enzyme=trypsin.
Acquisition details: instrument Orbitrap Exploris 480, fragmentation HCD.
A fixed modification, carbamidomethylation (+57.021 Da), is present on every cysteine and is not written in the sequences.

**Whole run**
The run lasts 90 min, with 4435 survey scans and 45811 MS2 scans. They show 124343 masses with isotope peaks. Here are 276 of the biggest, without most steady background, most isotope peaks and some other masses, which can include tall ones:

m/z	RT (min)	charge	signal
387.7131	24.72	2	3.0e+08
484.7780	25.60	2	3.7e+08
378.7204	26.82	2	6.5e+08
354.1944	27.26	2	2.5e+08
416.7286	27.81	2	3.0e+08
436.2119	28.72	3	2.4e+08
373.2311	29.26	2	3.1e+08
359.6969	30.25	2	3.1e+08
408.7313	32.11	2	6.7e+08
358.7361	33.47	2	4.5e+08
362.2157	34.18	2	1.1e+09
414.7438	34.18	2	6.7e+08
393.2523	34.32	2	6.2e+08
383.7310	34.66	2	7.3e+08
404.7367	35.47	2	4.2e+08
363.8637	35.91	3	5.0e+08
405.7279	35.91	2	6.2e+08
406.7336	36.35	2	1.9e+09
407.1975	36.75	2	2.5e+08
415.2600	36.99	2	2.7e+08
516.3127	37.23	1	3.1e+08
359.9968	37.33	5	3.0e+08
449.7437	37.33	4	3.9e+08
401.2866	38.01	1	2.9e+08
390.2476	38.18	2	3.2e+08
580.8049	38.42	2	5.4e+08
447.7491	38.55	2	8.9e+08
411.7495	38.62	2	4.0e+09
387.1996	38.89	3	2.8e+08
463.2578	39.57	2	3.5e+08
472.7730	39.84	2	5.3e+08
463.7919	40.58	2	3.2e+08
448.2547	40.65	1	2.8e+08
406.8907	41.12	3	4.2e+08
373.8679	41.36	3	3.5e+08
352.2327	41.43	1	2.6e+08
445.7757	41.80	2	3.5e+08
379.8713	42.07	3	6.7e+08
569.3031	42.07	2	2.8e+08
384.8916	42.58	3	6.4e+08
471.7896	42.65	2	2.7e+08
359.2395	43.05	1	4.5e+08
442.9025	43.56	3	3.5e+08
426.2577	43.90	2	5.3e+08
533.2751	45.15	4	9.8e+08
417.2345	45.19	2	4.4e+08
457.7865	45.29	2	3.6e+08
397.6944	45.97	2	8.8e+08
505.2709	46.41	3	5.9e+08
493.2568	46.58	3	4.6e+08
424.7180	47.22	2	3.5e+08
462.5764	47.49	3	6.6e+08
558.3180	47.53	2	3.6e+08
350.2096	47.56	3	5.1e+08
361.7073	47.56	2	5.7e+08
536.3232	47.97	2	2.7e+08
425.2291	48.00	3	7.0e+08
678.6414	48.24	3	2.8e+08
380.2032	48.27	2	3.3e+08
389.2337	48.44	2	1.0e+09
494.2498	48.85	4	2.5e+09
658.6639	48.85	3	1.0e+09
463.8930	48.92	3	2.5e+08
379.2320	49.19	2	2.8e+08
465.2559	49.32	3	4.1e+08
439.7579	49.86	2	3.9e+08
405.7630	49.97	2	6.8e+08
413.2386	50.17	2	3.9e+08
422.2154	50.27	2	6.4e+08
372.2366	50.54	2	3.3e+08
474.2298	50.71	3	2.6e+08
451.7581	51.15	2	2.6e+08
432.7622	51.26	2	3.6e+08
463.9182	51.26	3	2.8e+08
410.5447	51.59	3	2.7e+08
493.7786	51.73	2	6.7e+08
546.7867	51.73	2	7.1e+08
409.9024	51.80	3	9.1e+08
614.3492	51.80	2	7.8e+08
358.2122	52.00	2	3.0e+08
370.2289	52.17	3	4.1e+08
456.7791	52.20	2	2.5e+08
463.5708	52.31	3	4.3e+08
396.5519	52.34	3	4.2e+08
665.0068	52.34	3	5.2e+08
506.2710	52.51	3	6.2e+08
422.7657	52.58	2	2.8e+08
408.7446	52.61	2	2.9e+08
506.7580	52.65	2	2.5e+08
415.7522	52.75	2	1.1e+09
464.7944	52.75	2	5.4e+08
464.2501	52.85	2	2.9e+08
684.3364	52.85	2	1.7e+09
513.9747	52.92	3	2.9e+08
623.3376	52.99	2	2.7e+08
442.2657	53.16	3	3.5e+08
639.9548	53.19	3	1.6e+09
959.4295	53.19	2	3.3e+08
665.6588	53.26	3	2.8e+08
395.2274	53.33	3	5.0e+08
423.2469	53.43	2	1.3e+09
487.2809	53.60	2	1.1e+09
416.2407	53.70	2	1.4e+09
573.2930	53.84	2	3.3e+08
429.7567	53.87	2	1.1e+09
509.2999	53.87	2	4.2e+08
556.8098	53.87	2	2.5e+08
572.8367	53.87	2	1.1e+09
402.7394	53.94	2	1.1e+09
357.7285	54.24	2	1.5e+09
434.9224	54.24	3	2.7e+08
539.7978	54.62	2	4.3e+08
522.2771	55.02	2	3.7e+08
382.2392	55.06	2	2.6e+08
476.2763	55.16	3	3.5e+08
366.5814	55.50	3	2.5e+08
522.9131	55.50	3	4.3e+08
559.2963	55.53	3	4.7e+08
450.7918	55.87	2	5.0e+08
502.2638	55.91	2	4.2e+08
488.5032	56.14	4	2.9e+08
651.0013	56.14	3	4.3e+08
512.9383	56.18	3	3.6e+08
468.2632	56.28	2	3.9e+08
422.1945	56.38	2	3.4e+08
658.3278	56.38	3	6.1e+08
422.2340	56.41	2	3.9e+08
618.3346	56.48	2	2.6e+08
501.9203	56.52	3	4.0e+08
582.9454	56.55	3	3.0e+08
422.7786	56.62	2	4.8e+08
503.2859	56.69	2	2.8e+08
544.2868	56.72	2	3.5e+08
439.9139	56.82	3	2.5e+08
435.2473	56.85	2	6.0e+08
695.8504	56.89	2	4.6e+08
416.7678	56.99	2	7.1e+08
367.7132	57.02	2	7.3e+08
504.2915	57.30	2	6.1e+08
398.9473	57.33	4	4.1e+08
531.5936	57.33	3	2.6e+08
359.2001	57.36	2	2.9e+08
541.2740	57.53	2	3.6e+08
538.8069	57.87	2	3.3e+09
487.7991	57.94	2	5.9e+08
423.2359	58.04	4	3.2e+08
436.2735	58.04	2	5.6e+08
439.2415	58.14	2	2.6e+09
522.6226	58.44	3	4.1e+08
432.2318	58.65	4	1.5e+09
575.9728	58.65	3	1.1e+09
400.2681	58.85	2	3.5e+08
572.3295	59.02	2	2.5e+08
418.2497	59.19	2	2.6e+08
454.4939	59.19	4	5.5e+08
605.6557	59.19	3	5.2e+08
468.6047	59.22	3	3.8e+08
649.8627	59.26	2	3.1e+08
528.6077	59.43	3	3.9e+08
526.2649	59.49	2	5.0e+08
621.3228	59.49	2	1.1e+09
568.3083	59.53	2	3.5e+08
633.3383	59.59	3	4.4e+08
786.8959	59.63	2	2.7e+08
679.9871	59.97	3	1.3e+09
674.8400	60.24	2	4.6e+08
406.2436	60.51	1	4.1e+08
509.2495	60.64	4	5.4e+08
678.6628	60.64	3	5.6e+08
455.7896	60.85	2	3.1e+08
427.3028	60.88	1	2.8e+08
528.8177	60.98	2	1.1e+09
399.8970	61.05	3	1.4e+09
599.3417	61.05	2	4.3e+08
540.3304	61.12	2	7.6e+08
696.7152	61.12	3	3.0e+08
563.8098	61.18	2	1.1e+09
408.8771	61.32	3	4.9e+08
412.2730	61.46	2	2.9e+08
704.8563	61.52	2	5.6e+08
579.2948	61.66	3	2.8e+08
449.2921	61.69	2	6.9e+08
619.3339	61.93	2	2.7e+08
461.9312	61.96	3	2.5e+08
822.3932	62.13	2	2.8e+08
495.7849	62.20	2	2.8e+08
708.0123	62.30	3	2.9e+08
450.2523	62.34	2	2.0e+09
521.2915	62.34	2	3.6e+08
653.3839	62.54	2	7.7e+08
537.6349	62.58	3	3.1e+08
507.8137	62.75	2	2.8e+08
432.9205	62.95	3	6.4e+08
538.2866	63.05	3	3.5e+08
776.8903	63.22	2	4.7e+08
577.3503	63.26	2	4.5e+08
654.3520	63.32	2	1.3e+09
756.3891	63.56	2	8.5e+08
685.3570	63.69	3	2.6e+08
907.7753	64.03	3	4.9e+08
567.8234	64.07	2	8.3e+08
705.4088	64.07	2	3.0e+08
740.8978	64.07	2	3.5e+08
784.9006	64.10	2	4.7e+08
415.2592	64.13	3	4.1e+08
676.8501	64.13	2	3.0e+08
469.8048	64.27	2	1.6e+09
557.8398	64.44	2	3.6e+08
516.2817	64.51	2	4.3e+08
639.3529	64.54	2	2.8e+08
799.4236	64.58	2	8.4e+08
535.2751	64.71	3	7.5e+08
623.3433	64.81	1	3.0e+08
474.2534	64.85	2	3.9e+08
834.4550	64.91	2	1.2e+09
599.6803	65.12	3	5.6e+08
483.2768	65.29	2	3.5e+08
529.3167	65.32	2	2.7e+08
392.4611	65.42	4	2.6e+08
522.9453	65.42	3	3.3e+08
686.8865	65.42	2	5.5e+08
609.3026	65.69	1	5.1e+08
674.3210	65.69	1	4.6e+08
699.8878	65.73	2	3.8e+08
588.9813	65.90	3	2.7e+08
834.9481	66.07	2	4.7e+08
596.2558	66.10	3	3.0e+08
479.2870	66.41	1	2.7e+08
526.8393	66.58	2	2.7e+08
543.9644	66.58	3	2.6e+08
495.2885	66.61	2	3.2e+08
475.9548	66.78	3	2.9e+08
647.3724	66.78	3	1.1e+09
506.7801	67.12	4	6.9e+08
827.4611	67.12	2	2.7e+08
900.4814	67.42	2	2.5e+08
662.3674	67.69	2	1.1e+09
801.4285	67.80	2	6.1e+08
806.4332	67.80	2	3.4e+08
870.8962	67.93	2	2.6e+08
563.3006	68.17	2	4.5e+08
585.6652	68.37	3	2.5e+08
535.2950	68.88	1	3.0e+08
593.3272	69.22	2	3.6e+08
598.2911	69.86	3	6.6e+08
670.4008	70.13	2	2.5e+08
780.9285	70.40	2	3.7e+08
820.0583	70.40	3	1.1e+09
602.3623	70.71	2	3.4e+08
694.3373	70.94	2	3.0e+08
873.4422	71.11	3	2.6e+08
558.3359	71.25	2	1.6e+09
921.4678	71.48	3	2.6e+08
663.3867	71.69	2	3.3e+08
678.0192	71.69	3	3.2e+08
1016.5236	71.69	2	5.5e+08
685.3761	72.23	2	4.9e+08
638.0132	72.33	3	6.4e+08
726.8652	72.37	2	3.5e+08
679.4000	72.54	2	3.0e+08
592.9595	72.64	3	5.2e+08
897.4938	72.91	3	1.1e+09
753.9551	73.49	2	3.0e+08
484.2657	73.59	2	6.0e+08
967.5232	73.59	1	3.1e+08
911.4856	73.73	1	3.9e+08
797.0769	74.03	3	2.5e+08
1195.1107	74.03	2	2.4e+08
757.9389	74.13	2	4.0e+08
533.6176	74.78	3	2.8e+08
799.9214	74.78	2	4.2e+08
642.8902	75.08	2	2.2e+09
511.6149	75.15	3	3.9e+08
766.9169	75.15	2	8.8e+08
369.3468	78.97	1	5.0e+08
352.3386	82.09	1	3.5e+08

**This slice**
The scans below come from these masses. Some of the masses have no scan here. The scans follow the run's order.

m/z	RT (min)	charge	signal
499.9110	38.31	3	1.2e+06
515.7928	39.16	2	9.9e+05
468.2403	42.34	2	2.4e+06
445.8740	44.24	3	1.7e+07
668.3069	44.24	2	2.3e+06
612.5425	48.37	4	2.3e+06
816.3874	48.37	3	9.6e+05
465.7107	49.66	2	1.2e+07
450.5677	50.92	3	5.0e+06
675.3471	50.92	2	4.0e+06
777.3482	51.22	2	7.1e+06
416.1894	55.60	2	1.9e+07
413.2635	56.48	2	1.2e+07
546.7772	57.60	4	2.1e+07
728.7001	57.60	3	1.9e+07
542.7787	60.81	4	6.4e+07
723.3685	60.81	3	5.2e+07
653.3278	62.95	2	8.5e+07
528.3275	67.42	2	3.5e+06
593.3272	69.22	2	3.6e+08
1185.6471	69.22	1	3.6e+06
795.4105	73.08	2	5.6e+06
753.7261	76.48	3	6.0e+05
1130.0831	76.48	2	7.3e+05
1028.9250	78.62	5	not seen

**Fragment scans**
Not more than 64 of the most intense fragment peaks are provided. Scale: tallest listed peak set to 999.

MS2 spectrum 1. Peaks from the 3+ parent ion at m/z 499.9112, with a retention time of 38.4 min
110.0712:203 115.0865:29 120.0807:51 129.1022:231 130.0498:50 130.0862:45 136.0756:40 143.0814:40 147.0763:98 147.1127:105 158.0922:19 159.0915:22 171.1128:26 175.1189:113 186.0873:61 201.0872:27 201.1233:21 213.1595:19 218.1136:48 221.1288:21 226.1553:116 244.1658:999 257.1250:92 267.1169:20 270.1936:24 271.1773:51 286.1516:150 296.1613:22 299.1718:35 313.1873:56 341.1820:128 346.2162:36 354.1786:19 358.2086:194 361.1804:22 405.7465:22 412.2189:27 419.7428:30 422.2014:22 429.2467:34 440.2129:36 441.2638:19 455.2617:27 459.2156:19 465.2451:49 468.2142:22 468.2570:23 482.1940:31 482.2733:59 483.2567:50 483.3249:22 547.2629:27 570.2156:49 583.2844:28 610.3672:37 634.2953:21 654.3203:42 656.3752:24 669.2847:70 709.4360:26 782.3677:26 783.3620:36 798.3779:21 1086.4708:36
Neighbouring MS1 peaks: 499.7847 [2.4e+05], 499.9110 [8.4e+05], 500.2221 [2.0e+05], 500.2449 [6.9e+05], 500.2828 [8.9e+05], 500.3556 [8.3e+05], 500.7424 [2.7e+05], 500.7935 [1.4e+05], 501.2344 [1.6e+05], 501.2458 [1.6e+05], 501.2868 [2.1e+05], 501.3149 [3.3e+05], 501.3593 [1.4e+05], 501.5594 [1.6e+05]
Interpretation: LGQISSEEADSHPK
Chance of being right: 99%
Assigned peaks: y2 244.17 | y1-H2O 129.10 | imm. H 110.07 | y2-H2O 226.16 | y1 147.11 | a3 271.18 | y1-NH3 130.09 | y6 654.32 | y10 1086.47 | y7 783.36 | b3 299.17 | y5 583.28 | b2 171.11 | y4 468.26

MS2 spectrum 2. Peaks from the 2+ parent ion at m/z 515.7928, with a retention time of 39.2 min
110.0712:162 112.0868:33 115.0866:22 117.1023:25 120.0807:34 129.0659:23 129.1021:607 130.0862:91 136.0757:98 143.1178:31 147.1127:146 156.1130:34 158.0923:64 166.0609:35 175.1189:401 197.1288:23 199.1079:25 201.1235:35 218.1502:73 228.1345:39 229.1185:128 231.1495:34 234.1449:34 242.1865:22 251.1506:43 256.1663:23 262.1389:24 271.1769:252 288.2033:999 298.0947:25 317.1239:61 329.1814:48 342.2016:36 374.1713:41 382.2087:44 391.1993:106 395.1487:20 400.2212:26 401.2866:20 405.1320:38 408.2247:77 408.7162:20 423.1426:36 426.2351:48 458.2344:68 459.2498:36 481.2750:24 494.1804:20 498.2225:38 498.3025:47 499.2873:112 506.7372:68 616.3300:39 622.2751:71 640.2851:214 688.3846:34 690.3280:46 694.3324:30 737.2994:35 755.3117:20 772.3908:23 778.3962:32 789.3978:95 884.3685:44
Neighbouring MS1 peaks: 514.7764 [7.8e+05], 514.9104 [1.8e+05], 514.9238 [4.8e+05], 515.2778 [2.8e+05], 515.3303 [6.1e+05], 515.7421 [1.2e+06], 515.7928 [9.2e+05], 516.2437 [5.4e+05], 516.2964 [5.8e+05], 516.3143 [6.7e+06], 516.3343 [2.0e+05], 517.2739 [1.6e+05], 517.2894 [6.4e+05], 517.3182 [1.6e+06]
Interpretation: IKVEAVEDK
Chance of being right: 90%
Assigned peaks: y1-H2O 129.10 | y1 147.11 | y7 789.40 | y1-NH3 130.09 | y6 690.33 | y8^2 459.25 | y2 262.14 | b2 242.19

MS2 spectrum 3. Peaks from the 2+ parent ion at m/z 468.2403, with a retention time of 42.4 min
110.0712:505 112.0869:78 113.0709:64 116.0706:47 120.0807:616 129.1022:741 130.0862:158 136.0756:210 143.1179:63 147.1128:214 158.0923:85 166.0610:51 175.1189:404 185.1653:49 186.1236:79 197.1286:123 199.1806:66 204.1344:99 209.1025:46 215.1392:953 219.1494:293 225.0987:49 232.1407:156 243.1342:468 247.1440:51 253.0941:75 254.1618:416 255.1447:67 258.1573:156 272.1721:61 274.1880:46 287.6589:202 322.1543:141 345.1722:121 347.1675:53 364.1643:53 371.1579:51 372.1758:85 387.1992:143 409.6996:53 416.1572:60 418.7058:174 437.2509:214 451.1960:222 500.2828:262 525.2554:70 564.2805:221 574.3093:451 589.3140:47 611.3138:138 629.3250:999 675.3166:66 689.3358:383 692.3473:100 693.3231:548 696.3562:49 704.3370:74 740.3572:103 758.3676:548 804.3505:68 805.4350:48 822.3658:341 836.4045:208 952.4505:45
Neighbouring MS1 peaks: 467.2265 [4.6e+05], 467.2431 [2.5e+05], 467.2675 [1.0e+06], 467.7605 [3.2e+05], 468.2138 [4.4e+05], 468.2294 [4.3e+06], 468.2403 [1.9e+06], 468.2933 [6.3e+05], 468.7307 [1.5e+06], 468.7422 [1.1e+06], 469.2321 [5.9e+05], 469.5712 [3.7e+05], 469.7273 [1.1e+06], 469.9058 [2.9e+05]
Interpretation: VFDHYVR
Chance of being right: 99%
Assigned peaks: imm. F 120.08 | imm. H 110.07 | y4 574.31 | y1 175.12 | y5 689.34 | a2 219.15 | y3 437.25 | imm. Y 136.08 | y6 836.40 | y4^2 287.66 | y6^2 418.71 | y5^2 345.17 | b6-H2O^2 372.18 | y1-NH3 158.09 | imm. R-NH3 112.09 | int DHY 416.16 | y6-H2O^2 409.70 | b2 247.14 | y2 274.19

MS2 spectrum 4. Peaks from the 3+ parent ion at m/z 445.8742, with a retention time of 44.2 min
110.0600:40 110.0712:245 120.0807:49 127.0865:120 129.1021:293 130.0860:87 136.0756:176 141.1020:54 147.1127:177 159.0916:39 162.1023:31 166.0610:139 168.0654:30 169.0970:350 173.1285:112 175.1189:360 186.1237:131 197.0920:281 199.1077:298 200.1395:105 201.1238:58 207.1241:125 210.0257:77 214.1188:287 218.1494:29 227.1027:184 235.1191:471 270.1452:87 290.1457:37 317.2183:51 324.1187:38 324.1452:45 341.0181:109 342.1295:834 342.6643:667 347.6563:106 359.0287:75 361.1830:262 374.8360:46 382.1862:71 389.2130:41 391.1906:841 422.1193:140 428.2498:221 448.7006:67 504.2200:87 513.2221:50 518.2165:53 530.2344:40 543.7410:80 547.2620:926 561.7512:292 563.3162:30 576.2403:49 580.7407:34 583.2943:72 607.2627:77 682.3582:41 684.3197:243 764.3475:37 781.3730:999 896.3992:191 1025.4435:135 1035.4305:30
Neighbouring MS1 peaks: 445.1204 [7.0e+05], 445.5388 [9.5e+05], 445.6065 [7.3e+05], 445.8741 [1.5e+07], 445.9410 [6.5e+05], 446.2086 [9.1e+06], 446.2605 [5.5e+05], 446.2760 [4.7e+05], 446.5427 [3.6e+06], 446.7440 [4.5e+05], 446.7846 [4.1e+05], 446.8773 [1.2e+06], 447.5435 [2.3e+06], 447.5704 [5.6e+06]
Interpretation: VNPEDPHWADR
Chance of being right: 99%
Assigned peaks: y6 781.37 | y4 547.26 | y6^2 391.19 | int PED 342.13 | y5^2 342.66 | int PH 235.12 | y1 175.12 | int PE-CO 199.11 | y9^2 561.75 | b2 214.12 | b2-NH3 197.09 | y3 361.18 | imm. H 110.07 | y5 684.32 | y7 896.40 | int PE 227.10 | y8 1025.44 | a2 186.12 | int PH-CO 207.12 | y8-H2O^2 504.22 | int PHWAD 607.26 | y6-H2O^2 382.19 | y7^2 448.70 | y8^2 513.22 | int PEDPH 576.24 | y9^3 374.84 | int HW 324.15 | y4-NH3 530.23 | imm. W 159.09 | int PED-H2O 324.12 | y6-NH3 764.35 | y2 290.15

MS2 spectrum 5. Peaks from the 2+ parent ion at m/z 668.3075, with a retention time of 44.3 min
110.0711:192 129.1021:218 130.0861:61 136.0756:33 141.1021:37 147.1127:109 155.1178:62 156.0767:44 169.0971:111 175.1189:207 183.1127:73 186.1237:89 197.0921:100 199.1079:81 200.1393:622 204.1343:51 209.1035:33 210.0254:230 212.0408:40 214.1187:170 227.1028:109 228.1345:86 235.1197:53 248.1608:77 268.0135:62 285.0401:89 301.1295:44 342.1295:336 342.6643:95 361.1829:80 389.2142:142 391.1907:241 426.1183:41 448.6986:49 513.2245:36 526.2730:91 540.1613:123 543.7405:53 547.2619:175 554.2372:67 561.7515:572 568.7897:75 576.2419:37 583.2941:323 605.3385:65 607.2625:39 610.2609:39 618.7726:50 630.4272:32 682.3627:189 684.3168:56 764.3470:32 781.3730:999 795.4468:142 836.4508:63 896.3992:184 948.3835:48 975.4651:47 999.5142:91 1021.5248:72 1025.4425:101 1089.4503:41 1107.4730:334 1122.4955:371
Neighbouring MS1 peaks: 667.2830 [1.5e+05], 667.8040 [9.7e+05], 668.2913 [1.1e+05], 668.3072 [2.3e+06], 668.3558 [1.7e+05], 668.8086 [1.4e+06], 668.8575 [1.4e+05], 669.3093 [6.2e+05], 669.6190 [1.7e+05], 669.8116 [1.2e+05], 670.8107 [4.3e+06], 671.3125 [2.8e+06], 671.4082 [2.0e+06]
The same neutral mass as scan 4, at another charge and at about the same time. Recurring here: scan 4's y5, y5^2, y6, y6^2, y7, y8, y8^2 and y9^2.
Interpretation: VNPEDPHWADR
Chance of being right: 99%
Assigned peaks: y6 781.37 | y9^2 561.75 | y9 1122.50 | int PED 342.13 | y6^2 391.19 | y1 175.12 | imm. H 110.07 | y7 896.40 | y4 547.26 | b2 214.12 | int PE 227.10 | y8 1025.44 | b2-NH3 197.09 | y5^2 342.66 | a2 186.12 | int PE-CO 199.11 | y3 361.18 | y5 684.32 | int PH 235.12 | y10^2 618.77 | int PHWAD 607.26 | y10-NH3^2 610.26 | int PEDPH 576.24 | y8^2 513.22 | y6-NH3 764.35

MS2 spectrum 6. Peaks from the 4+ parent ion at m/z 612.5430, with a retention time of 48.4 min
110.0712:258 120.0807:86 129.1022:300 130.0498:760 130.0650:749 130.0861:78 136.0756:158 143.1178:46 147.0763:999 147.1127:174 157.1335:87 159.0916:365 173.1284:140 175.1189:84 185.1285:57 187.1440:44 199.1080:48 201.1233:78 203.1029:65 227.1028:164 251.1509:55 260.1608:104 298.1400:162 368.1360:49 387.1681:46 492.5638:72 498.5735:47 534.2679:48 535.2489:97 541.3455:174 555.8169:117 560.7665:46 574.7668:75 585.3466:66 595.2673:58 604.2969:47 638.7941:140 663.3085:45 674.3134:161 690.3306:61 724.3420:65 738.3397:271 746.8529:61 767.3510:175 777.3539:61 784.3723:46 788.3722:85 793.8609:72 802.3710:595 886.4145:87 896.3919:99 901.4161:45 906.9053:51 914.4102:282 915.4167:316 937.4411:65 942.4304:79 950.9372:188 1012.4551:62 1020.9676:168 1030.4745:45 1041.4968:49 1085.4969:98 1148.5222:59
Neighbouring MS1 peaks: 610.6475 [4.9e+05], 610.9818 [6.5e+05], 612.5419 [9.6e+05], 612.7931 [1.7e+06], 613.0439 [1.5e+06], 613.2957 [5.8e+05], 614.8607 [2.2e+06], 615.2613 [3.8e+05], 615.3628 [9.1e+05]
Interpretation: VYRDENHPHQAQQPEAWTIQ
Chance of being right: 99%
Assigned peaks: y1 147.08 | y1-NH3 130.05 | b13^2 802.37 | imm. W 159.09 | b15^2 915.42 | b7 914.41 | b12^2 738.34 | imm. H 110.07 | b16^2 950.94 | int PE 227.10 | int PEA 298.14 | b11^2 674.31 | imm. Y 136.08 | b10^2 638.79 | y2 260.16 | b7-H2O 896.39 | b18-H2O^2 1085.50 | b13^3 535.25 | a7 886.41 | b16-NH3^2 942.43 | b9^2 574.77 | b13-NH3^2 793.86 | b12^3 492.56 | b6 777.35 | int PHQAQQ 690.33 | b9 1148.52 | b15-NH3^2 906.91 | b4 534.27 | int PE-CO 199.11 | int EAW 387.17 | b5 663.31

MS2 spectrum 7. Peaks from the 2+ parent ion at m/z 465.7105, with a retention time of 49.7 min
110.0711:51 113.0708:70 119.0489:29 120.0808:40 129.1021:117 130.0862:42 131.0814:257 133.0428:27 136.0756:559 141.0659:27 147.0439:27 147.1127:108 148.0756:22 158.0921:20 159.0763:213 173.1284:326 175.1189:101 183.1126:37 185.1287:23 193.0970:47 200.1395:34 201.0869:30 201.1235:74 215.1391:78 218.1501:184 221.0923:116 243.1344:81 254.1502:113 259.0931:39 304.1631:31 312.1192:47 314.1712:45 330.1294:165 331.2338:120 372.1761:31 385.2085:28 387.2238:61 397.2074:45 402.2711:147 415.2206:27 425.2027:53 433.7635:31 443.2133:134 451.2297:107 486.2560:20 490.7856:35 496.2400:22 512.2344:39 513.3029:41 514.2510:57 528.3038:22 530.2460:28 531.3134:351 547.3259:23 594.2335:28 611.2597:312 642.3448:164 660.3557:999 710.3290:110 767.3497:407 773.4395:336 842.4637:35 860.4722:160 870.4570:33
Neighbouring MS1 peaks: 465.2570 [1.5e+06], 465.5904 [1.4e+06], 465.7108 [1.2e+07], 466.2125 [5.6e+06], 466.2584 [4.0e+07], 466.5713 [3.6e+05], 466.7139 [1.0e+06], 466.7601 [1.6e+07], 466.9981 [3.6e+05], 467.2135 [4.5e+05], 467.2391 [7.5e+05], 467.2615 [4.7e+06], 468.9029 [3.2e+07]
Interpretation: YGVCFER
Chance of being right: 99%
Assigned peaks: imm. Y 136.08 | y6 767.35 | y4 611.26 | b2 221.09 | y5 710.33 | y3 451.23 | y1 175.12 | a2 193.10 | imm. F 120.08 | y2 304.16 | y4-NH3 594.23 | imm. C(cam) 133.04 | y1-NH3 158.09

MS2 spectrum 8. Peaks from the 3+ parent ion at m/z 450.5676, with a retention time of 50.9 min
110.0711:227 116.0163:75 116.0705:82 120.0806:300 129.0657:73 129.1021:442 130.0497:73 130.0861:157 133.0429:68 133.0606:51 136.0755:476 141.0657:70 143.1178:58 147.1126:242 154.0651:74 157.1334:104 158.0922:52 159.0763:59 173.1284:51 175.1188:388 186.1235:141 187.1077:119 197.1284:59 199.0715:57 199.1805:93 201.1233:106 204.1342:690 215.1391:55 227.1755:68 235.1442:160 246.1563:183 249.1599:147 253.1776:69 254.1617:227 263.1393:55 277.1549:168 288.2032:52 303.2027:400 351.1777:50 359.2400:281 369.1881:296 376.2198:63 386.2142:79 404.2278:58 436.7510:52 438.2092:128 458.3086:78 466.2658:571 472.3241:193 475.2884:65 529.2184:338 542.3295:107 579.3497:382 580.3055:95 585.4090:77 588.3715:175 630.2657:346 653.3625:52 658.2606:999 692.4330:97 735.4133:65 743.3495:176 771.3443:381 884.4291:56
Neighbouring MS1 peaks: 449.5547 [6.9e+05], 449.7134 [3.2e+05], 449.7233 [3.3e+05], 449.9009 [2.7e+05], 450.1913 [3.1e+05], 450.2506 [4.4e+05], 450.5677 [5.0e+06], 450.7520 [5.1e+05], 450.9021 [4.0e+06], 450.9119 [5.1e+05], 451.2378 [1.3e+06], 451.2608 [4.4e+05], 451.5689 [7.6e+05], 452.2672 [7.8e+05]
Interpretation: RPDCELIYVGK
Chance of being right: 99%
Assigned peaks: b5 658.26 | y2 204.13 | y4 466.27 | imm. Y 136.08 | y1-H2O 129.10 | y3 303.20 | y5 579.35 | b6 771.34 | a5 630.27 | b4 529.22 | b3 369.19 | y1 147.11 | b2 254.16 | a6 743.35 | int IY 277.15 | int YV-CO 235.14 | y1-NH3 130.09 | int IY-CO 249.16 | y2-H2O 186.12 | y2-NH3 187.11 | y6 692.43 | int LI-CO 199.18 | imm. C(cam) 133.04 | int LI 227.18 | int IYV 376.22 | b7 884.43 | int YV 263.14 | b3-H2O 351.18

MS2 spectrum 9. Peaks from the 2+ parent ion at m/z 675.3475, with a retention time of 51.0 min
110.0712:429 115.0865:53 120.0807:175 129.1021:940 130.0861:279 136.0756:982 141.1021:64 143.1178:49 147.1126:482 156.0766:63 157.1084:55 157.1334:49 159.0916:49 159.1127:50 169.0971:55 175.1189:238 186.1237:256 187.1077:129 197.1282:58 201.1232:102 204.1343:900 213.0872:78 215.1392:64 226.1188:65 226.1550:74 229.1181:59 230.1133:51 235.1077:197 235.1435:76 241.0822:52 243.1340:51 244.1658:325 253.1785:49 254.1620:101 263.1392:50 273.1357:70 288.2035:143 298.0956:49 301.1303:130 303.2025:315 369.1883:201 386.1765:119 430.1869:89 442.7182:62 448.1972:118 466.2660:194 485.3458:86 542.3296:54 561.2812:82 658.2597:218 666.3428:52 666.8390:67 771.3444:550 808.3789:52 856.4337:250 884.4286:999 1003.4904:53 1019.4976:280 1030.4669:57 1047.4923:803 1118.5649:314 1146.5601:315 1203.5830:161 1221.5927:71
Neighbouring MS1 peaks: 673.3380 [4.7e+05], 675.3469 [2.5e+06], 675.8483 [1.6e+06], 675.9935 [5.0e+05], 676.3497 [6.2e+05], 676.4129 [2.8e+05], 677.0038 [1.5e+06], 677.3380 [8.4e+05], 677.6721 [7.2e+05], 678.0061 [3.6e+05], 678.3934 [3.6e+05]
Same neutral mass as scan 8, in a different charge state and at about the same time. Recurring here: scan 8's b3, b5, b6, b7, y1, y2, y3 and y4.
Interpretation: RPDCELIYVGK
Chance of being right: 99%
Assigned peaks: b7 884.43 | imm. Y 136.08 | y1-H2O 129.10 | y2 204.13 | b8 1047.49 | b6 771.34 | y1 147.11 | b9 1146.56 | y3 303.20 | a9 1118.56 | a8 1019.50 | y1-NH3 130.09 | y2-H2O 186.12 | a7 856.43 | b5 658.26 | b3 369.19 | y4 466.27 | b10 1203.58 | y2-NH3 187.11 | b6^2 386.18 | b2 254.16 | int PD 213.09 | int YV-CO 235.14 | precursor-NH3^2 666.84 | int EL-CO 215.14 | b7^2 442.72 | b8-NH3 1030.47 | precursor-H2O^2 666.34 | int EL 243.13 | int YV 263.14

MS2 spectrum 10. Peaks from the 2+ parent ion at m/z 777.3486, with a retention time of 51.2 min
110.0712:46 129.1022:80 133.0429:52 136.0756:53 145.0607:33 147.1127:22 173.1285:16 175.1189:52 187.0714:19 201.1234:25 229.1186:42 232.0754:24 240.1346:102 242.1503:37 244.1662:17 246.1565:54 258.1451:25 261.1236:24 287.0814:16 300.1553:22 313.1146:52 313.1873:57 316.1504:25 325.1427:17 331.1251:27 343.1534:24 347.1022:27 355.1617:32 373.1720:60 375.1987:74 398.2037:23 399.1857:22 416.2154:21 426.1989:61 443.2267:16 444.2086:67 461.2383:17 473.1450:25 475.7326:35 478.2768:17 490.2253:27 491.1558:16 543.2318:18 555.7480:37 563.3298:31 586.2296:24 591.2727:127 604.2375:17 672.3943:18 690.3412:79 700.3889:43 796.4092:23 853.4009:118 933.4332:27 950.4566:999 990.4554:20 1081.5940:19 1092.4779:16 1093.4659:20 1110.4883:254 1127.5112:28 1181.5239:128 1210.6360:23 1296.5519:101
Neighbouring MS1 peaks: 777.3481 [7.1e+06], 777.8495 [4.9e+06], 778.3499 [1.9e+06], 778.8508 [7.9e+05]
Interpretation: GSLDACPYVTDEAR
Chance of being right: 99%
Assigned peaks: y8 950.46 | y9 1110.49 | y10 1181.52 | y5 591.27 | y7 853.40 | b3-H2O 240.13 | y11 1296.55 | y6 690.34 | y3 375.20 | b5 444.21 | b5-H2O 426.20 | b4 373.17 | y2 246.16 | imm. Y 136.08 | imm. C(cam) 133.04 | y1 175.12 | int LD 229.12 | y9^2 555.75 | y8^2 475.73 | b2 145.06 | b4-H2O 355.16 | int DAC 347.10 | y4 490.23 | y8-NH3 933.43 | b3 258.15 | int SLD 316.15 | int SL 201.12 | b6-H2O 586.23 | int AC 232.08 | int PY 261.12 | int LDA 300.16 | a5 416.22 | y9-NH3 1093.47 | int DA 187.07 | int PYVT 461.24 | b6 604.24 | y9-H2O 1092.48 | int SL-CO 173.13

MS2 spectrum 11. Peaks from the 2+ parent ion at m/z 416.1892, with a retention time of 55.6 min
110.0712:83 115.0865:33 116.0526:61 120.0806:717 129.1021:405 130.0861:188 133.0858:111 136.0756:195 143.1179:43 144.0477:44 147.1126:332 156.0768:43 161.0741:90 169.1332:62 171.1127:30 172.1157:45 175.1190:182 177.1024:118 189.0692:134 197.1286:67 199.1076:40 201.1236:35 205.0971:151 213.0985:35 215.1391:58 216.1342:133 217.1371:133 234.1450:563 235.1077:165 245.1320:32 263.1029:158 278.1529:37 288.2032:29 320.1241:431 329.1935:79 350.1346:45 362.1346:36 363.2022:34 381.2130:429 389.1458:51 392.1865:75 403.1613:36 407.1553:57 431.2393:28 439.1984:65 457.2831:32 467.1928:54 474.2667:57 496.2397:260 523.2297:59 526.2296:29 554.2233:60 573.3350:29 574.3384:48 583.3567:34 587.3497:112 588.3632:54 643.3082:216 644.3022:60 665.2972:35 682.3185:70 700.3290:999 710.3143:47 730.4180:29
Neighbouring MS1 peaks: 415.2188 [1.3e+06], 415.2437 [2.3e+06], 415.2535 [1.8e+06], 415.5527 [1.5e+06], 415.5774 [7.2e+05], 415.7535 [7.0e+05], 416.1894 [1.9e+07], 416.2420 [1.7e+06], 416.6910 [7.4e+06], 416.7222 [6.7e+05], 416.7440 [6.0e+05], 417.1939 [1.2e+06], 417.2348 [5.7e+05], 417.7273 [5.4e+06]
Interpretation: MGFDFSK
Chance of being right: 99%
Assigned peaks: y6 700.33 | imm. F 120.08 | y2 234.15 | int GFD 320.12 | y3 381.21 | y1-H2O 129.10 | y1 147.11 | y4 496.24 | y5 643.31 | y1-NH3 130.09 | int FS 235.11 | int FD 263.10 | int GF 205.10 | b2 189.07 | y2-H2O 216.13 | int GF-CO 177.10 | a2 161.07 | y6-H2O 682.32 | int GFDF 467.19 | int DFS 350.13 | y3-H2O 363.20

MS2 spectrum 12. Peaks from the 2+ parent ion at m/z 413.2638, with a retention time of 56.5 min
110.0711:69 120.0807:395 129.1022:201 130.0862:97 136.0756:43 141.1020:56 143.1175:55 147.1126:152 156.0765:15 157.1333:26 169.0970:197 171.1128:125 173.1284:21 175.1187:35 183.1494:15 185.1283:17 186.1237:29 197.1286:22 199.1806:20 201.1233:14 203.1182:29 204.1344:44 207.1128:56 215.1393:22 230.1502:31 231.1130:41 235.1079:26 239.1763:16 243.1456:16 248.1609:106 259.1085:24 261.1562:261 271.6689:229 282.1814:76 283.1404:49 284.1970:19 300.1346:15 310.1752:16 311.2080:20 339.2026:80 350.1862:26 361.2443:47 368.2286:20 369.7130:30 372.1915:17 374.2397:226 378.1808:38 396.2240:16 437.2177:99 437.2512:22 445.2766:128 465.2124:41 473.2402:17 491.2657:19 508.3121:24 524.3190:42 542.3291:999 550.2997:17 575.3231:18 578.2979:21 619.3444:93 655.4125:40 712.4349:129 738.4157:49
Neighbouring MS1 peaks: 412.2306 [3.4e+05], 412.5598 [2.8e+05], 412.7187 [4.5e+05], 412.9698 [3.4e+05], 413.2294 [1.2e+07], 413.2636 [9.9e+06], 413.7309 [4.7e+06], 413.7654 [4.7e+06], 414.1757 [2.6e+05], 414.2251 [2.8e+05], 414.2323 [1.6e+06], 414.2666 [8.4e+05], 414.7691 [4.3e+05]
Interpretation: LGIPAIGGK
Chance of being right: 99%
Assigned peaks: y6 542.33 | y3 261.16 | y6^2 271.67 | y4 374.24 | y1-H2O 129.10 | int PA 169.10 | y1 147.11 | y8 712.43 | y5 445.28 | b2 171.11 | y1-NH3 130.09 | int GIPA 339.20 | int IPA 282.18 | int PA-CO 141.10 | a2 143.12 | y2 204.13 | y7 655.41 | y2-H2O 186.12 | int AI-CO 157.13 | b3 284.20 | int AI 185.13 | int PAIGG 396.22 | y3-H2O 243.15

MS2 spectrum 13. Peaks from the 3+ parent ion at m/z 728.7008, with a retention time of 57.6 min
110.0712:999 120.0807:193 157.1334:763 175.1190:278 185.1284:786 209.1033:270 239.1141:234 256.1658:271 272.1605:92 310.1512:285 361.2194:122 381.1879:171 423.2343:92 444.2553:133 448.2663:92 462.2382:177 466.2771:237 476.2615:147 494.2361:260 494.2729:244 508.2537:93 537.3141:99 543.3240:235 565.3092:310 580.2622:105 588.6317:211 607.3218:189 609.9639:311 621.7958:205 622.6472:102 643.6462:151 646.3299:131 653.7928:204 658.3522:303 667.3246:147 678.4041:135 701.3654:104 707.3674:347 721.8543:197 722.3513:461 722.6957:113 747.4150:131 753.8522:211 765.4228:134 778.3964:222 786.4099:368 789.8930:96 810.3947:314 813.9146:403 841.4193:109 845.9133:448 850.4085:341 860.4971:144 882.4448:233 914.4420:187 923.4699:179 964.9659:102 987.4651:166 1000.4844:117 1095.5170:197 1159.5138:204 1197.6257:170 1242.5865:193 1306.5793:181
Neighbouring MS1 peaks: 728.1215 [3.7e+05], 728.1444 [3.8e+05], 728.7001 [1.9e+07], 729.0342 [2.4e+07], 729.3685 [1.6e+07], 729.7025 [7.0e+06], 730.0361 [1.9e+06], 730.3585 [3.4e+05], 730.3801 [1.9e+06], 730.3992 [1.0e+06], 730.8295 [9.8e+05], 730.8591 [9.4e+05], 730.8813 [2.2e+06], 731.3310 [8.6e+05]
Interpretation: ALATHALSIFGDHQDVM[Oxidation]SVR
Chance of being right: 99%
Assigned peaks: imm. H 110.07 | b2 185.13 | a2 157.13 | y6 722.35 | y15^2 845.91 | y15-CH4SO^2 813.91 | y7-CH4SO 786.41 | precursor-CH4SO^3 707.37 | y7 850.41 | y14^2 810.39 | b6 565.31 | y6-CH4SO 658.35 | int ATH 310.15 | y1 175.12 | b3 256.17 | int HA 209.10 | y8^2 494.24 | b5 494.27 | a5 466.28 | y5-CH4SO 543.32 | int TH 239.11 | y16-CH4SO^2 882.44 | y14-CH4SO^2 778.40 | y13^2 753.85 | y11-CH4SO^2 621.80 | y10 1159.51 | y11^2 653.79 | y13-CH4SO^2 721.85 | y10-CH4SO 1095.52 | y11-CH4SO 1242.59 | imm. F 120.08 | y5 607.32 | y16^2 914.44 | y11 1306.58 | y8-CH4SO 923.47 | y8-CH4SO^2 462.24 | int ATHA 381.19 | b12 1197.63 | y8 987.47 | y17^3 643.65 | y18^3 667.32 | b5-H2O 476.26 | b9-H2O 860.50 | b8 765.42 | y4-CH4SO 444.26 | b8-H2O 747.42 | y3 361.22 | y18^2 1000.48 | precursor-H2O^3 722.70 | y10^2 580.26 | y17^2 964.97 | a6 537.31 | y4 508.25 | int ALS 272.16 | int LATH 423.23

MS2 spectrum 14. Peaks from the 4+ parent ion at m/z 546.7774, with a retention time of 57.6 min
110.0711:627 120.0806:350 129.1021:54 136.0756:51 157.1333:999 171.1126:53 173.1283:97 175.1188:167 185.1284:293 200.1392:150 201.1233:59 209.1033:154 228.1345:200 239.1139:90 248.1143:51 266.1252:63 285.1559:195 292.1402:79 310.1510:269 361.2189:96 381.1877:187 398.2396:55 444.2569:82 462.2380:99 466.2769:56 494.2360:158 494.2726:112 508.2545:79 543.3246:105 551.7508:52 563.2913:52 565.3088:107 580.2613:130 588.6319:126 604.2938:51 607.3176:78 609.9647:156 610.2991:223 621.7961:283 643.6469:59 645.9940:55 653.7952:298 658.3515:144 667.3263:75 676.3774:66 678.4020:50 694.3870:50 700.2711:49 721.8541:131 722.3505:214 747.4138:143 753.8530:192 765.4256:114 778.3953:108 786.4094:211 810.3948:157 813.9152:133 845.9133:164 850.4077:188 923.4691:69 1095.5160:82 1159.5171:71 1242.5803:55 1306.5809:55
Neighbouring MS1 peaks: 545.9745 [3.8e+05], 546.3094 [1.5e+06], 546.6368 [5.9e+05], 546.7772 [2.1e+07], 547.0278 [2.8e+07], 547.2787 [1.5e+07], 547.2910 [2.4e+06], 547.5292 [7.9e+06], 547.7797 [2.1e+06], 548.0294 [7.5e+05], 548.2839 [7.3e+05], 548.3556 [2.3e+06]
Same neutral mass as scan 13, in a different charge state and at about the same time. Recurring here: scan 13's y10^2, y11, y11^2, y13^2, y14^2, y15^2, y17^3 and y18^3.
Interpretation: ALATHALSIFGDHQDVM[Oxidation]SVR
Chance of being right: 99%
Assigned peaks: a2 157.13 | imm. H 110.07 | imm. F 120.08 | y11^2 653.80 | b2 185.13 | y11-CH4SO^2 621.80 | int ATH 310.15 | y16^3 13C 610.30 | y6 722.35 | y7-CH4SO 786.41 | y13^2 753.85 | y7 850.41 | int ATHA 381.19 | y1 175.12 | y15^2 845.91 | y8^2 494.24 | y14^2 810.39 | y16^3 609.96 | int HA 209.10 | y6-CH4SO 658.35 | b8-H2O 747.41 | y15-CH4SO^2 813.92 | y13-CH4SO^2 721.85 | y10^2 580.26 | b8 765.43 | b5 494.27 | y14-CH4SO^2 778.40 | b6 565.31 | y5-CH4SO 543.32 | y8-CH4SO^2 462.24 | int LS-CO 173.13 | y3 361.22 | int TH 239.11 | y4-CH4SO 444.26 | y10-CH4SO 1095.52 | y4 508.25 | int ATH-H2O 292.14 | y5 607.32 | y18^3 667.33 | y10 1159.52 | y8-CH4SO 923.47 | int HQ 266.13 | y17^3 643.65 | int LS 201.12 | a5 466.28 | y11 1306.58 | y11-CH4SO 1242.58 | y9^2 551.75

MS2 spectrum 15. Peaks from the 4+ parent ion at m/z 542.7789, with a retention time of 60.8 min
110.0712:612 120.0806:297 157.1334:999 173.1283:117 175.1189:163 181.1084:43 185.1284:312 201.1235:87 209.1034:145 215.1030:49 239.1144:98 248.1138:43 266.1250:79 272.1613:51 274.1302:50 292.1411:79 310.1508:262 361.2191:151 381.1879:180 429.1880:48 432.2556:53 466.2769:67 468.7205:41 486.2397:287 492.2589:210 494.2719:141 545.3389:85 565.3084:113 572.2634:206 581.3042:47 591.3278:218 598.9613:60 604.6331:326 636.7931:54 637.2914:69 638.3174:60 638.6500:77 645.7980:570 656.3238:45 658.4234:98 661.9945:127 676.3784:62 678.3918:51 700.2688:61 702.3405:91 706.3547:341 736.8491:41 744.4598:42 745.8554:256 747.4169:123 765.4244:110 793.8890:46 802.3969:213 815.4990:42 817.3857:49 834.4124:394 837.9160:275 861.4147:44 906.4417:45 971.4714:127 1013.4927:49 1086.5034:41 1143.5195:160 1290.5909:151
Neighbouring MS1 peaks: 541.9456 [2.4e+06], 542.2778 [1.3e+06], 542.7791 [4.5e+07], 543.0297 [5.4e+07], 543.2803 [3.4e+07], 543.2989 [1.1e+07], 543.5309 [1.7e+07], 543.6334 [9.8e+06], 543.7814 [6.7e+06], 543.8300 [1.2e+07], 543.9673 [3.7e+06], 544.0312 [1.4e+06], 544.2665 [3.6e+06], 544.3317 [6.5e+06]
Relative to scan 14, this peptide measures about 15.99 Da lighter. Recurring here: that scan's b2, b5, b6, b8, y1 and y3. Moved by the same mass, divided by the ion's charge: that scan's y4 to 492.26, y5 to 591.33, y6 to 706.35, y7 to 834.41, y8^2 to 486.24.
Interpretation: ALATHALSIFGDHQDVMSVR
Chance of being right: 99%
Assigned peaks: a2 157.13 | imm. H 110.07 | y11^2 645.80 | y7 834.41 | y6 706.35 | y16^3 604.63 | b2 185.13 | imm. F 120.08 | y8^2 486.24 | y15^2 837.92 | int ATH 310.15 | y13^2 745.86 | y5 591.33 | y14^2 802.40 | y4 492.26 | y10^2 572.26 | int ATHA 381.19 | y1 175.12 | y10 1143.52 | y3 361.22 | y11 1290.59 | int HA 209.10 | b5 494.27 | y8 971.47 | y18^3 661.99 | b8-H2O 747.42 | int LS-CO 173.13 | b6 565.31 | b8 765.42 | int TH 239.11 | y12^2 702.34 | int LS 201.12 | int HQ 266.13 | int ATH-H2O 292.14 | y17^3 13C 638.65 | y11-H2O^2 13C 637.29 | a5 466.28 | y17^3 638.32 | y11-H2O^2 636.79 | int ALS 272.16 | b7 678.39 | int DV 215.10 | y7-NH3 817.39 | y14-NH3^2 793.89 | y16^2 906.44 | int HA-CO 181.11 | y13-H2O^2 736.85 | y9 1086.50

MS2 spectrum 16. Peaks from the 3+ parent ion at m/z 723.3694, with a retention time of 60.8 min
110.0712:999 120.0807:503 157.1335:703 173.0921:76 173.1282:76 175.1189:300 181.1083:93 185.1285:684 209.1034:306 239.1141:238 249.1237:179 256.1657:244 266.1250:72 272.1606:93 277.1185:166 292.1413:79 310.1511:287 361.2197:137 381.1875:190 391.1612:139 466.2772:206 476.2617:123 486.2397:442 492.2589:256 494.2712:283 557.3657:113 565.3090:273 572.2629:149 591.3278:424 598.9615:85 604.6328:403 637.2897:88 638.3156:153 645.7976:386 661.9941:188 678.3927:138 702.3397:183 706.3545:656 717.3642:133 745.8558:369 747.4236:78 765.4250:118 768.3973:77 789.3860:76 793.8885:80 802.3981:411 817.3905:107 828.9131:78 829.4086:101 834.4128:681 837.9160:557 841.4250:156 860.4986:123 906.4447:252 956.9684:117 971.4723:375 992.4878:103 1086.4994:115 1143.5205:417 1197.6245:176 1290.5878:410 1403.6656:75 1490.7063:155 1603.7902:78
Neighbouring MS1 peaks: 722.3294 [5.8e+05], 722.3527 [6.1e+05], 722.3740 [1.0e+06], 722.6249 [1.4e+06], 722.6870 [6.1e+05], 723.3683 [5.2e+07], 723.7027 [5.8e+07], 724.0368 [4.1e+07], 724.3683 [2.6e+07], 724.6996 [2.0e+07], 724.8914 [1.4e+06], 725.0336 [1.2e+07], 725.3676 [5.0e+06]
The same neutral mass as scan 15, in a different charge state and at about the same time. Shared peaks include scan 15's y11^2, y12^2, y13^2, y14^2, y15^2, y16^2, y17^3 and y18^3.
Interpretation: ALATHALSIFGDHQDVMSVR
Chance of being right: 99%
Assigned peaks: imm. H 110.07 | a2 157.13 | b2 185.13 | y7 834.41 | y6 706.35 | y15^2 837.92 | imm. F 120.08 | y8^2 486.24 | y5 591.33 | y10 1143.52 | y14^2 802.40 | y11 1290.59 | y11^2 645.80 | y8 971.47 | y13^2 745.86 | int HA 209.10 | y1 175.12 | int ATH 310.15 | b5 494.27 | b6 565.31 | y4 492.26 | y16^2 906.44 | b3 256.17 | int TH 239.11 | a5 466.28 | int ATHA 381.19 | y18^3 661.99 | y12^2 702.34 | b12 1197.62 | y13 1490.71 | y17^3 638.32 | y10^2 572.26 | b7 678.39 | y3 361.22 | precursor-H2O^3 717.36 | b5-H2O 476.26 | b9-H2O 860.50 | b8 765.43 | y17^2 956.97 | y9 1086.50 | y7-NH3 817.39 | y18^2 992.49 | y15-NH3^2 829.41 | int ALS 272.16 | int HA-CO 181.11 | y11-NH3^2 637.29 | y14-NH3^2 793.89 | int ATH-H2O 292.14 | y15-H2O^2 828.91 | y14 1603.79 | int AT 173.09 | b15^2 789.39 | y12 1403.67 | int HQ 266.13

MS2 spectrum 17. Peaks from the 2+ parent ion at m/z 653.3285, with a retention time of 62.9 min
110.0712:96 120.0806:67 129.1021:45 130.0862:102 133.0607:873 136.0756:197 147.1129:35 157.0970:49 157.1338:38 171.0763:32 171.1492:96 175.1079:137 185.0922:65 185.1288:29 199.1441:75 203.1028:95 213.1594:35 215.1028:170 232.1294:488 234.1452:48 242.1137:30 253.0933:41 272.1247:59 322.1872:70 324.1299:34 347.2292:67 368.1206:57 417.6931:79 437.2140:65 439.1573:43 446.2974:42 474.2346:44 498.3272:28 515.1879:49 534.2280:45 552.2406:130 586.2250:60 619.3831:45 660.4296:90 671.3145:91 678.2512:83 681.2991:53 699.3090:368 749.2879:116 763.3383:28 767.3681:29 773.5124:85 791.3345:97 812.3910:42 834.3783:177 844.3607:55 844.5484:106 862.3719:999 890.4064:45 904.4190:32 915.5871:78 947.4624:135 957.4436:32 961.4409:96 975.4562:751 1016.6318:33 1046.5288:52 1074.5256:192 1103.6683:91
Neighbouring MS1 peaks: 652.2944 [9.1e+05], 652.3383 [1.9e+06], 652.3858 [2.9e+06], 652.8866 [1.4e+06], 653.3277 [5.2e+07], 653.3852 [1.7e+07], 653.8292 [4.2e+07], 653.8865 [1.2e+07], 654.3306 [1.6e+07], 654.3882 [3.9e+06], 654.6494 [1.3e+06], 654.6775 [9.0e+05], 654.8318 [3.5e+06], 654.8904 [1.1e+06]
Interpretation: LAHDDFYLVVN
Chance of being right: 99%
Assigned peaks: b7 862.37 | y1 133.06 | b8 975.46 | y2 232.13 | b6 699.31 | imm. Y 136.08 | b9 1074.53 | a7 834.38 | y2-NH3 215.10 | a8 947.46 | b5 552.24 | int VV-CO 171.15 | imm. H 110.07 | a6 671.31 | int VV 199.14 | b3 322.19 | imm. F 120.08 | b4 437.21 | int HDD 368.12 | b7-H2O 844.36 | b6-H2O 681.30 | a9 1046.53 | int HDDF 515.19 | b5-H2O 534.23 | int AHDD 439.16 | int HD 253.09 | a2 157.13 | int LV 213.16 | int AHD 324.13 | b8-H2O 957.44 | b2 185.13

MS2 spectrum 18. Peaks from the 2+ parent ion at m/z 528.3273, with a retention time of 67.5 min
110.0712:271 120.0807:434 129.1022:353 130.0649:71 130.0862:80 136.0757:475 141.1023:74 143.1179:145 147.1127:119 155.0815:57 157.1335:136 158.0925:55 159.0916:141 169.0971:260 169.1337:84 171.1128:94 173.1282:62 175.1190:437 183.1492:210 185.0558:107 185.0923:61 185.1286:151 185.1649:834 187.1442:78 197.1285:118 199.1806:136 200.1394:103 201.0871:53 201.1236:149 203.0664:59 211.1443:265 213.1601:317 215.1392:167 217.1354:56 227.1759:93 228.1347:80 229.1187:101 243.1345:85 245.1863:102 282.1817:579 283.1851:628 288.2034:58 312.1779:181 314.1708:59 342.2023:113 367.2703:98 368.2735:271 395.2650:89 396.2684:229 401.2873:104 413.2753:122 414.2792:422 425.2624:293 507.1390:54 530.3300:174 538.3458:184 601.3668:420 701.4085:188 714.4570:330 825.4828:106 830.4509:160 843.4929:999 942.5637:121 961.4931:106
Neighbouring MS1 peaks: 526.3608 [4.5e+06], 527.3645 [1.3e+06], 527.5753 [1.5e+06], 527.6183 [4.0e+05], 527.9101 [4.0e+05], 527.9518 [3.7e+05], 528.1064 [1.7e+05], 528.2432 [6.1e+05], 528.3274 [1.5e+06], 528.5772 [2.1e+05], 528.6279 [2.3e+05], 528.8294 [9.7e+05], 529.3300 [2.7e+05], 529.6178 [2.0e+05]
Interpretation: LVEIAEILR
Chance of being right: 99%
Assigned peaks: y7 843.49 | a2 185.16 | y1 175.12 | y5 601.37 | y6 714.46 | b2 213.16 | y4 530.33 | y8 942.56 | b3 342.20 | y7-H2O 825.48 | y3 401.29 | int EIA 314.17 | y2 288.20 | y1-NH3 158.09

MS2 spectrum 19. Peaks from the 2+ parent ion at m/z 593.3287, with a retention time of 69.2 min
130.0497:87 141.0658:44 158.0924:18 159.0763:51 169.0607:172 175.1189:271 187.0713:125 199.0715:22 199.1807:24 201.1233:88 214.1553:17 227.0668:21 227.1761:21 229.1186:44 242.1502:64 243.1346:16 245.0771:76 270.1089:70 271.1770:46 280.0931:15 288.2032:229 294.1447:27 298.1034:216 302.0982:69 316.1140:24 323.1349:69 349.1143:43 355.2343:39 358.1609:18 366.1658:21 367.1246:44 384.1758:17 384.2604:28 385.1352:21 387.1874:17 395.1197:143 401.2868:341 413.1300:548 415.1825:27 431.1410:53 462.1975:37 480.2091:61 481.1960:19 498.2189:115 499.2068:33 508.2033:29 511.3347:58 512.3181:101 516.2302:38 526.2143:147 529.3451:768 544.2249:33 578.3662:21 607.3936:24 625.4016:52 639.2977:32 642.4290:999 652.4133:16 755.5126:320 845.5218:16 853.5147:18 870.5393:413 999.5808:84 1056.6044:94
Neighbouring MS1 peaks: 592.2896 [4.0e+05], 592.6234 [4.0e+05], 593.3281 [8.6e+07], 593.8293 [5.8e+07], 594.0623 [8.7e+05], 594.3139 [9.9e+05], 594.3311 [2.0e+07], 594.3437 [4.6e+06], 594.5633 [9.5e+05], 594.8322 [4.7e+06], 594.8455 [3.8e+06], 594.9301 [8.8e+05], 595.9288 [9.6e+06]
Interpretation: EGEDLLQILR
Chance of being right: 99%
Assigned peaks: y5 642.43 | y4 529.35 | b4-H2O 413.13 | y7 870.54 | y3 401.29 | y6 755.51 | y1 175.12 | y2 288.20 | b3-H2O 298.10 | b2-H2O 169.06 | b5-H2O 526.21 | b2 187.07 | y4-NH3 512.32 | y9 1056.60 | int DL-CO 201.12 | y8 999.58 | int ED 245.08 | int GED 302.10 | int LQ 242.15 | y4-H2O 511.33 | b4 431.14 | y5-NH3 625.40 | a2 159.08 | y2-NH3 271.18 | int DL 229.12 | int LLQ 355.23 | a5 516.23 | b5 544.22 | b6-H2O 639.30 | y3-NH3 384.26 | int GEDL 415.18 | b3 316.11 | int LL-CO 199.18 | int LL 227.18 | int ED-H2O 227.07 | y7-NH3 853.51 | int EDL 358.16 | y1-NH3 158.09 | int LQ-CO 214.16

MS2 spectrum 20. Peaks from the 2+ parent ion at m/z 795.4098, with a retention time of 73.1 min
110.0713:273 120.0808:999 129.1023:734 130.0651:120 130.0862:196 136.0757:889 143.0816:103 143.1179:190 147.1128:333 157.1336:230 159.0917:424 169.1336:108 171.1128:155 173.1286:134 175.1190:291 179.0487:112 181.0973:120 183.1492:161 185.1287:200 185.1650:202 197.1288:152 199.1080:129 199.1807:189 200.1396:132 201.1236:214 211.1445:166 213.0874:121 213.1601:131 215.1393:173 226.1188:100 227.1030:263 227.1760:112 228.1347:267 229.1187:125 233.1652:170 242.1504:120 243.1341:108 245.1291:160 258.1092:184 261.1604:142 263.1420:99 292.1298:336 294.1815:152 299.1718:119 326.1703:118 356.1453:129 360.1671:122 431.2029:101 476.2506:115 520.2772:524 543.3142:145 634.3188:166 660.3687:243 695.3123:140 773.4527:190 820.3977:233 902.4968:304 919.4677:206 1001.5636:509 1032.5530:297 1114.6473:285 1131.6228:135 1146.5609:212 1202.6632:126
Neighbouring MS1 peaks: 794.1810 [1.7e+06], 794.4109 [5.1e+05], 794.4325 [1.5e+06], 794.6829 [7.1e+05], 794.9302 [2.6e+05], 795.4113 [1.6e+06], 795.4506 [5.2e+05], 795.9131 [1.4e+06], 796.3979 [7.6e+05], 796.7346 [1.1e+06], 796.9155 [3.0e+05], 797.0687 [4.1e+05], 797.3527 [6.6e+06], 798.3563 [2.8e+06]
Interpretation: GSGWAVLVWNPEFK
Chance of being right: 99%
Assigned peaks: imm. F 120.08 | y1-H2O 129.10 | y4 520.28 | imm. W 159.09 | y1 147.11 | y8 1032.55 | y6 820.40 | y7 919.47 | y1-NH3 130.09 | y5 634.32 | y2 294.18 | y9 1131.62 | y10 1202.66

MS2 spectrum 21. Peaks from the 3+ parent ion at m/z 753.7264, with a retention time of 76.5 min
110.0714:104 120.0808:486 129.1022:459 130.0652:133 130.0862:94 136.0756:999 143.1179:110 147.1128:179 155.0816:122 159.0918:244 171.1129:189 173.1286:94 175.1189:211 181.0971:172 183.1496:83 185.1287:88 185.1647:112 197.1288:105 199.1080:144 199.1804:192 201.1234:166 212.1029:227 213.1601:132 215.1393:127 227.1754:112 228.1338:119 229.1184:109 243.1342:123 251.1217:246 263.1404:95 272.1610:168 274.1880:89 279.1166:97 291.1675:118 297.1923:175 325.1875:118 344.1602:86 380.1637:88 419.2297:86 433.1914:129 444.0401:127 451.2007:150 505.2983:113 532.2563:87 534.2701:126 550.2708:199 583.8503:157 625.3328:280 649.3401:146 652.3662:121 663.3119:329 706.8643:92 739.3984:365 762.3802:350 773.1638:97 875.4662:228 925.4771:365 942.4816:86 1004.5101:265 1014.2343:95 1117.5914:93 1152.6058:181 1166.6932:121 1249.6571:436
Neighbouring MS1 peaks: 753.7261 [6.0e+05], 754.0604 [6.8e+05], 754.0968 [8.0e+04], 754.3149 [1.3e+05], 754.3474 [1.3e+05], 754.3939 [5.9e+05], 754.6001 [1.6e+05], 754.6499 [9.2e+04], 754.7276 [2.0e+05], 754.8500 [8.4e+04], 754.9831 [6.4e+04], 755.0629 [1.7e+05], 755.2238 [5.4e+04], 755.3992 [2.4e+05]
Interpretation: MFTAVVPTYPGGLWSFTLGSK
Chance of being right: 90%
Assigned peaks: imm. Y 136.08 | imm. F 120.08 | y1-H2O 129.10 | y12 1249.66 | y8 925.48 | y7 739.40 | y12^2 625.33 | a2 251.12 | imm. W 159.09 | int PGG 212.10 | b5 550.27 | int AV 171.11 | y11 1152.61 | y1 147.11 | int PT-H2O 181.10 | int TAV 272.16 | b4 451.20 | b6 649.34 | int PT 199.11 | b4-H2O 433.19 | int TL 215.14 | int LWSF 534.27 | int PG 155.08 | y6 652.37 | int GGL 228.13 | int PGGL 325.19 | y3 291.17 | y5 505.30 | int AV-CO 143.12 | int VP 197.13 | b2 279.12 | y1-NH3 130.09 | y13^2 706.86 | b3 380.16 | b5-H2O 532.26 | int FTAV 419.23

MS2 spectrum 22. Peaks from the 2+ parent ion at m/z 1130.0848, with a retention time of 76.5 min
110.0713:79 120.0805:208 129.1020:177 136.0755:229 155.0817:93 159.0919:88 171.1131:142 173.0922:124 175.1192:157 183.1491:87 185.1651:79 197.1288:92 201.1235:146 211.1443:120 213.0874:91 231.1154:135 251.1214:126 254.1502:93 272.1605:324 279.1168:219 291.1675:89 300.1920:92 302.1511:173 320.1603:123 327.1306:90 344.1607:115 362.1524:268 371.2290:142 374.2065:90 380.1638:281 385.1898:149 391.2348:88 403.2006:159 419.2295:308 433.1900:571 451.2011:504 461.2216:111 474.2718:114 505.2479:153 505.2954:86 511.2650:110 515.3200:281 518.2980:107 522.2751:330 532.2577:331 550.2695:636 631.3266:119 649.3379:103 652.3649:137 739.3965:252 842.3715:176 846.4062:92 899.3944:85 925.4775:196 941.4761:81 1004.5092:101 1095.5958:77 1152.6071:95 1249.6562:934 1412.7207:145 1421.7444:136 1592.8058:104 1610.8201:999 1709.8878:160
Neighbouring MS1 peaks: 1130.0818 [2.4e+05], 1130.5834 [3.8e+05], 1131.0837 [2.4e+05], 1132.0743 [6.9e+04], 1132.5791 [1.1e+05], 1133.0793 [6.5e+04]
The same neutral mass as scan 21, at another charge and at about the same time. Recurring here: scan 21's b6, y3, y5, y6, y7, y8, y11 and y12.
Interpretation: MFTAVVPTYPGGLWSFTLGSK
Chance of being right: 99%
Assigned peaks: y15 1610.82 | y12 1249.66 | b5 550.27 | b4-H2O 433.19 | b4 451.20 | b5-H2O 532.26 | a5 522.28 | int TAV 272.16 | int FTAV 419.23 | b3 380.16 | b3-H2O 362.15 | y7 739.40 | imm. Y 136.08 | b2 279.12 | imm. F 120.08 | y8 925.48 | y1-H2O 129.10 | int FTA-H2O 302.15 | y16 1709.89 | y13 1412.72 | int TAVV 371.23 | int AV 171.11 | y6 652.36 | a2 251.12 | int TA 173.09 | int FTA 320.16 | b6-H2O 631.33 | int PGGLW 511.27 | y15-H2O 1592.81 | b6 649.34 | y11 1152.61 | int PG 155.08 | int TAV-H2O 254.15 | int VP 197.13 | y3 291.17 | imm. W 159.09 | y5 505.30

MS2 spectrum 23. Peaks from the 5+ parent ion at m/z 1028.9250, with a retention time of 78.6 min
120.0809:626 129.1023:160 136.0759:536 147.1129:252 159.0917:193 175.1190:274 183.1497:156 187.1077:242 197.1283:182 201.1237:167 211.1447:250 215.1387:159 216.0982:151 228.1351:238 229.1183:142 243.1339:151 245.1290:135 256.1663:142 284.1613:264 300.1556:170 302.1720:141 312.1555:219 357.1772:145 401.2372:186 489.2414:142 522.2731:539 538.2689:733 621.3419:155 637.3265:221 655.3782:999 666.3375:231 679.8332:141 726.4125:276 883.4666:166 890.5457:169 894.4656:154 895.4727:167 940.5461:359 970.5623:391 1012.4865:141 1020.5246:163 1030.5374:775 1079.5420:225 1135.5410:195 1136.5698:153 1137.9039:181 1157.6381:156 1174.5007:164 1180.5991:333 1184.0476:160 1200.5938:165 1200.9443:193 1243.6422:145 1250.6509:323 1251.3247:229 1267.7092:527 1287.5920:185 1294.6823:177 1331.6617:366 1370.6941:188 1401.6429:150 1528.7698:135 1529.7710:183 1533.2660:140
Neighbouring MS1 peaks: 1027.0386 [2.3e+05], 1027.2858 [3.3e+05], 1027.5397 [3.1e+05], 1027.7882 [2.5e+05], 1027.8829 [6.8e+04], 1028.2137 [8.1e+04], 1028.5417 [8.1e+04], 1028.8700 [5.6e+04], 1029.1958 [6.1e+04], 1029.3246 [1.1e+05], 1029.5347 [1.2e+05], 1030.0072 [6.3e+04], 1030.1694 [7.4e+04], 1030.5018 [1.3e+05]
Interpretation: unidentified
Part of the spectrum fits: FVNQYEFMDIILENPVDFM[Oxidation]APPGGSIK, charge 3, m/z 1029.84; its peaks: y1 147.11 | y7 655.38 | y8 726.41 | y10 1020.52 | y11 1135.54 | y13 1331.66

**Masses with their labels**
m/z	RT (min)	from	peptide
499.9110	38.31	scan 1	LGQISSEEADSHPK
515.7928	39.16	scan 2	IKVEAVEDK
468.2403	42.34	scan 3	VFDHYVR
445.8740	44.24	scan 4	VNPEDPHWADR
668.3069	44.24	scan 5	VNPEDPHWADR
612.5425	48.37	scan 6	VYRDENHPHQAQQPEAWTIQ
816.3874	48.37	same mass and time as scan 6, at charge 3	VYRDENHPHQAQQPEAWTIQ
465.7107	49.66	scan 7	YGVCFER
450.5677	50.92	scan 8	RPDCELIYVGK
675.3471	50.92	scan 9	RPDCELIYVGK
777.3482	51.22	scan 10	GSLDACPYVTDEAR
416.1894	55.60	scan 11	MGFDFSK
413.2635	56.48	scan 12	LGIPAIGGK
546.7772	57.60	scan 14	ALATHALSIFGDHQDVM[Oxidation]SVR
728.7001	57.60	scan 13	ALATHALSIFGDHQDVM[Oxidation]SVR
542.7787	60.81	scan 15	ALATHALSIFGDHQDVMSVR
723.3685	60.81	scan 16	ALATHALSIFGDHQDVMSVR
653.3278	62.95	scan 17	LAHDDFYLVVN
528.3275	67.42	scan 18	LVEIAEILR
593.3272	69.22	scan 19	EGEDLLQILR
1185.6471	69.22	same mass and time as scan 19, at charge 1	EGEDLLQILR
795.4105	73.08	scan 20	GSGWAVLVWNPEFK
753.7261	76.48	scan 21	MFTAVVPTYPGGLWSFTLGSK
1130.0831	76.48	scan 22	MFTAVVPTYPGGLWSFTLGSK
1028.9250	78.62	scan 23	not assigned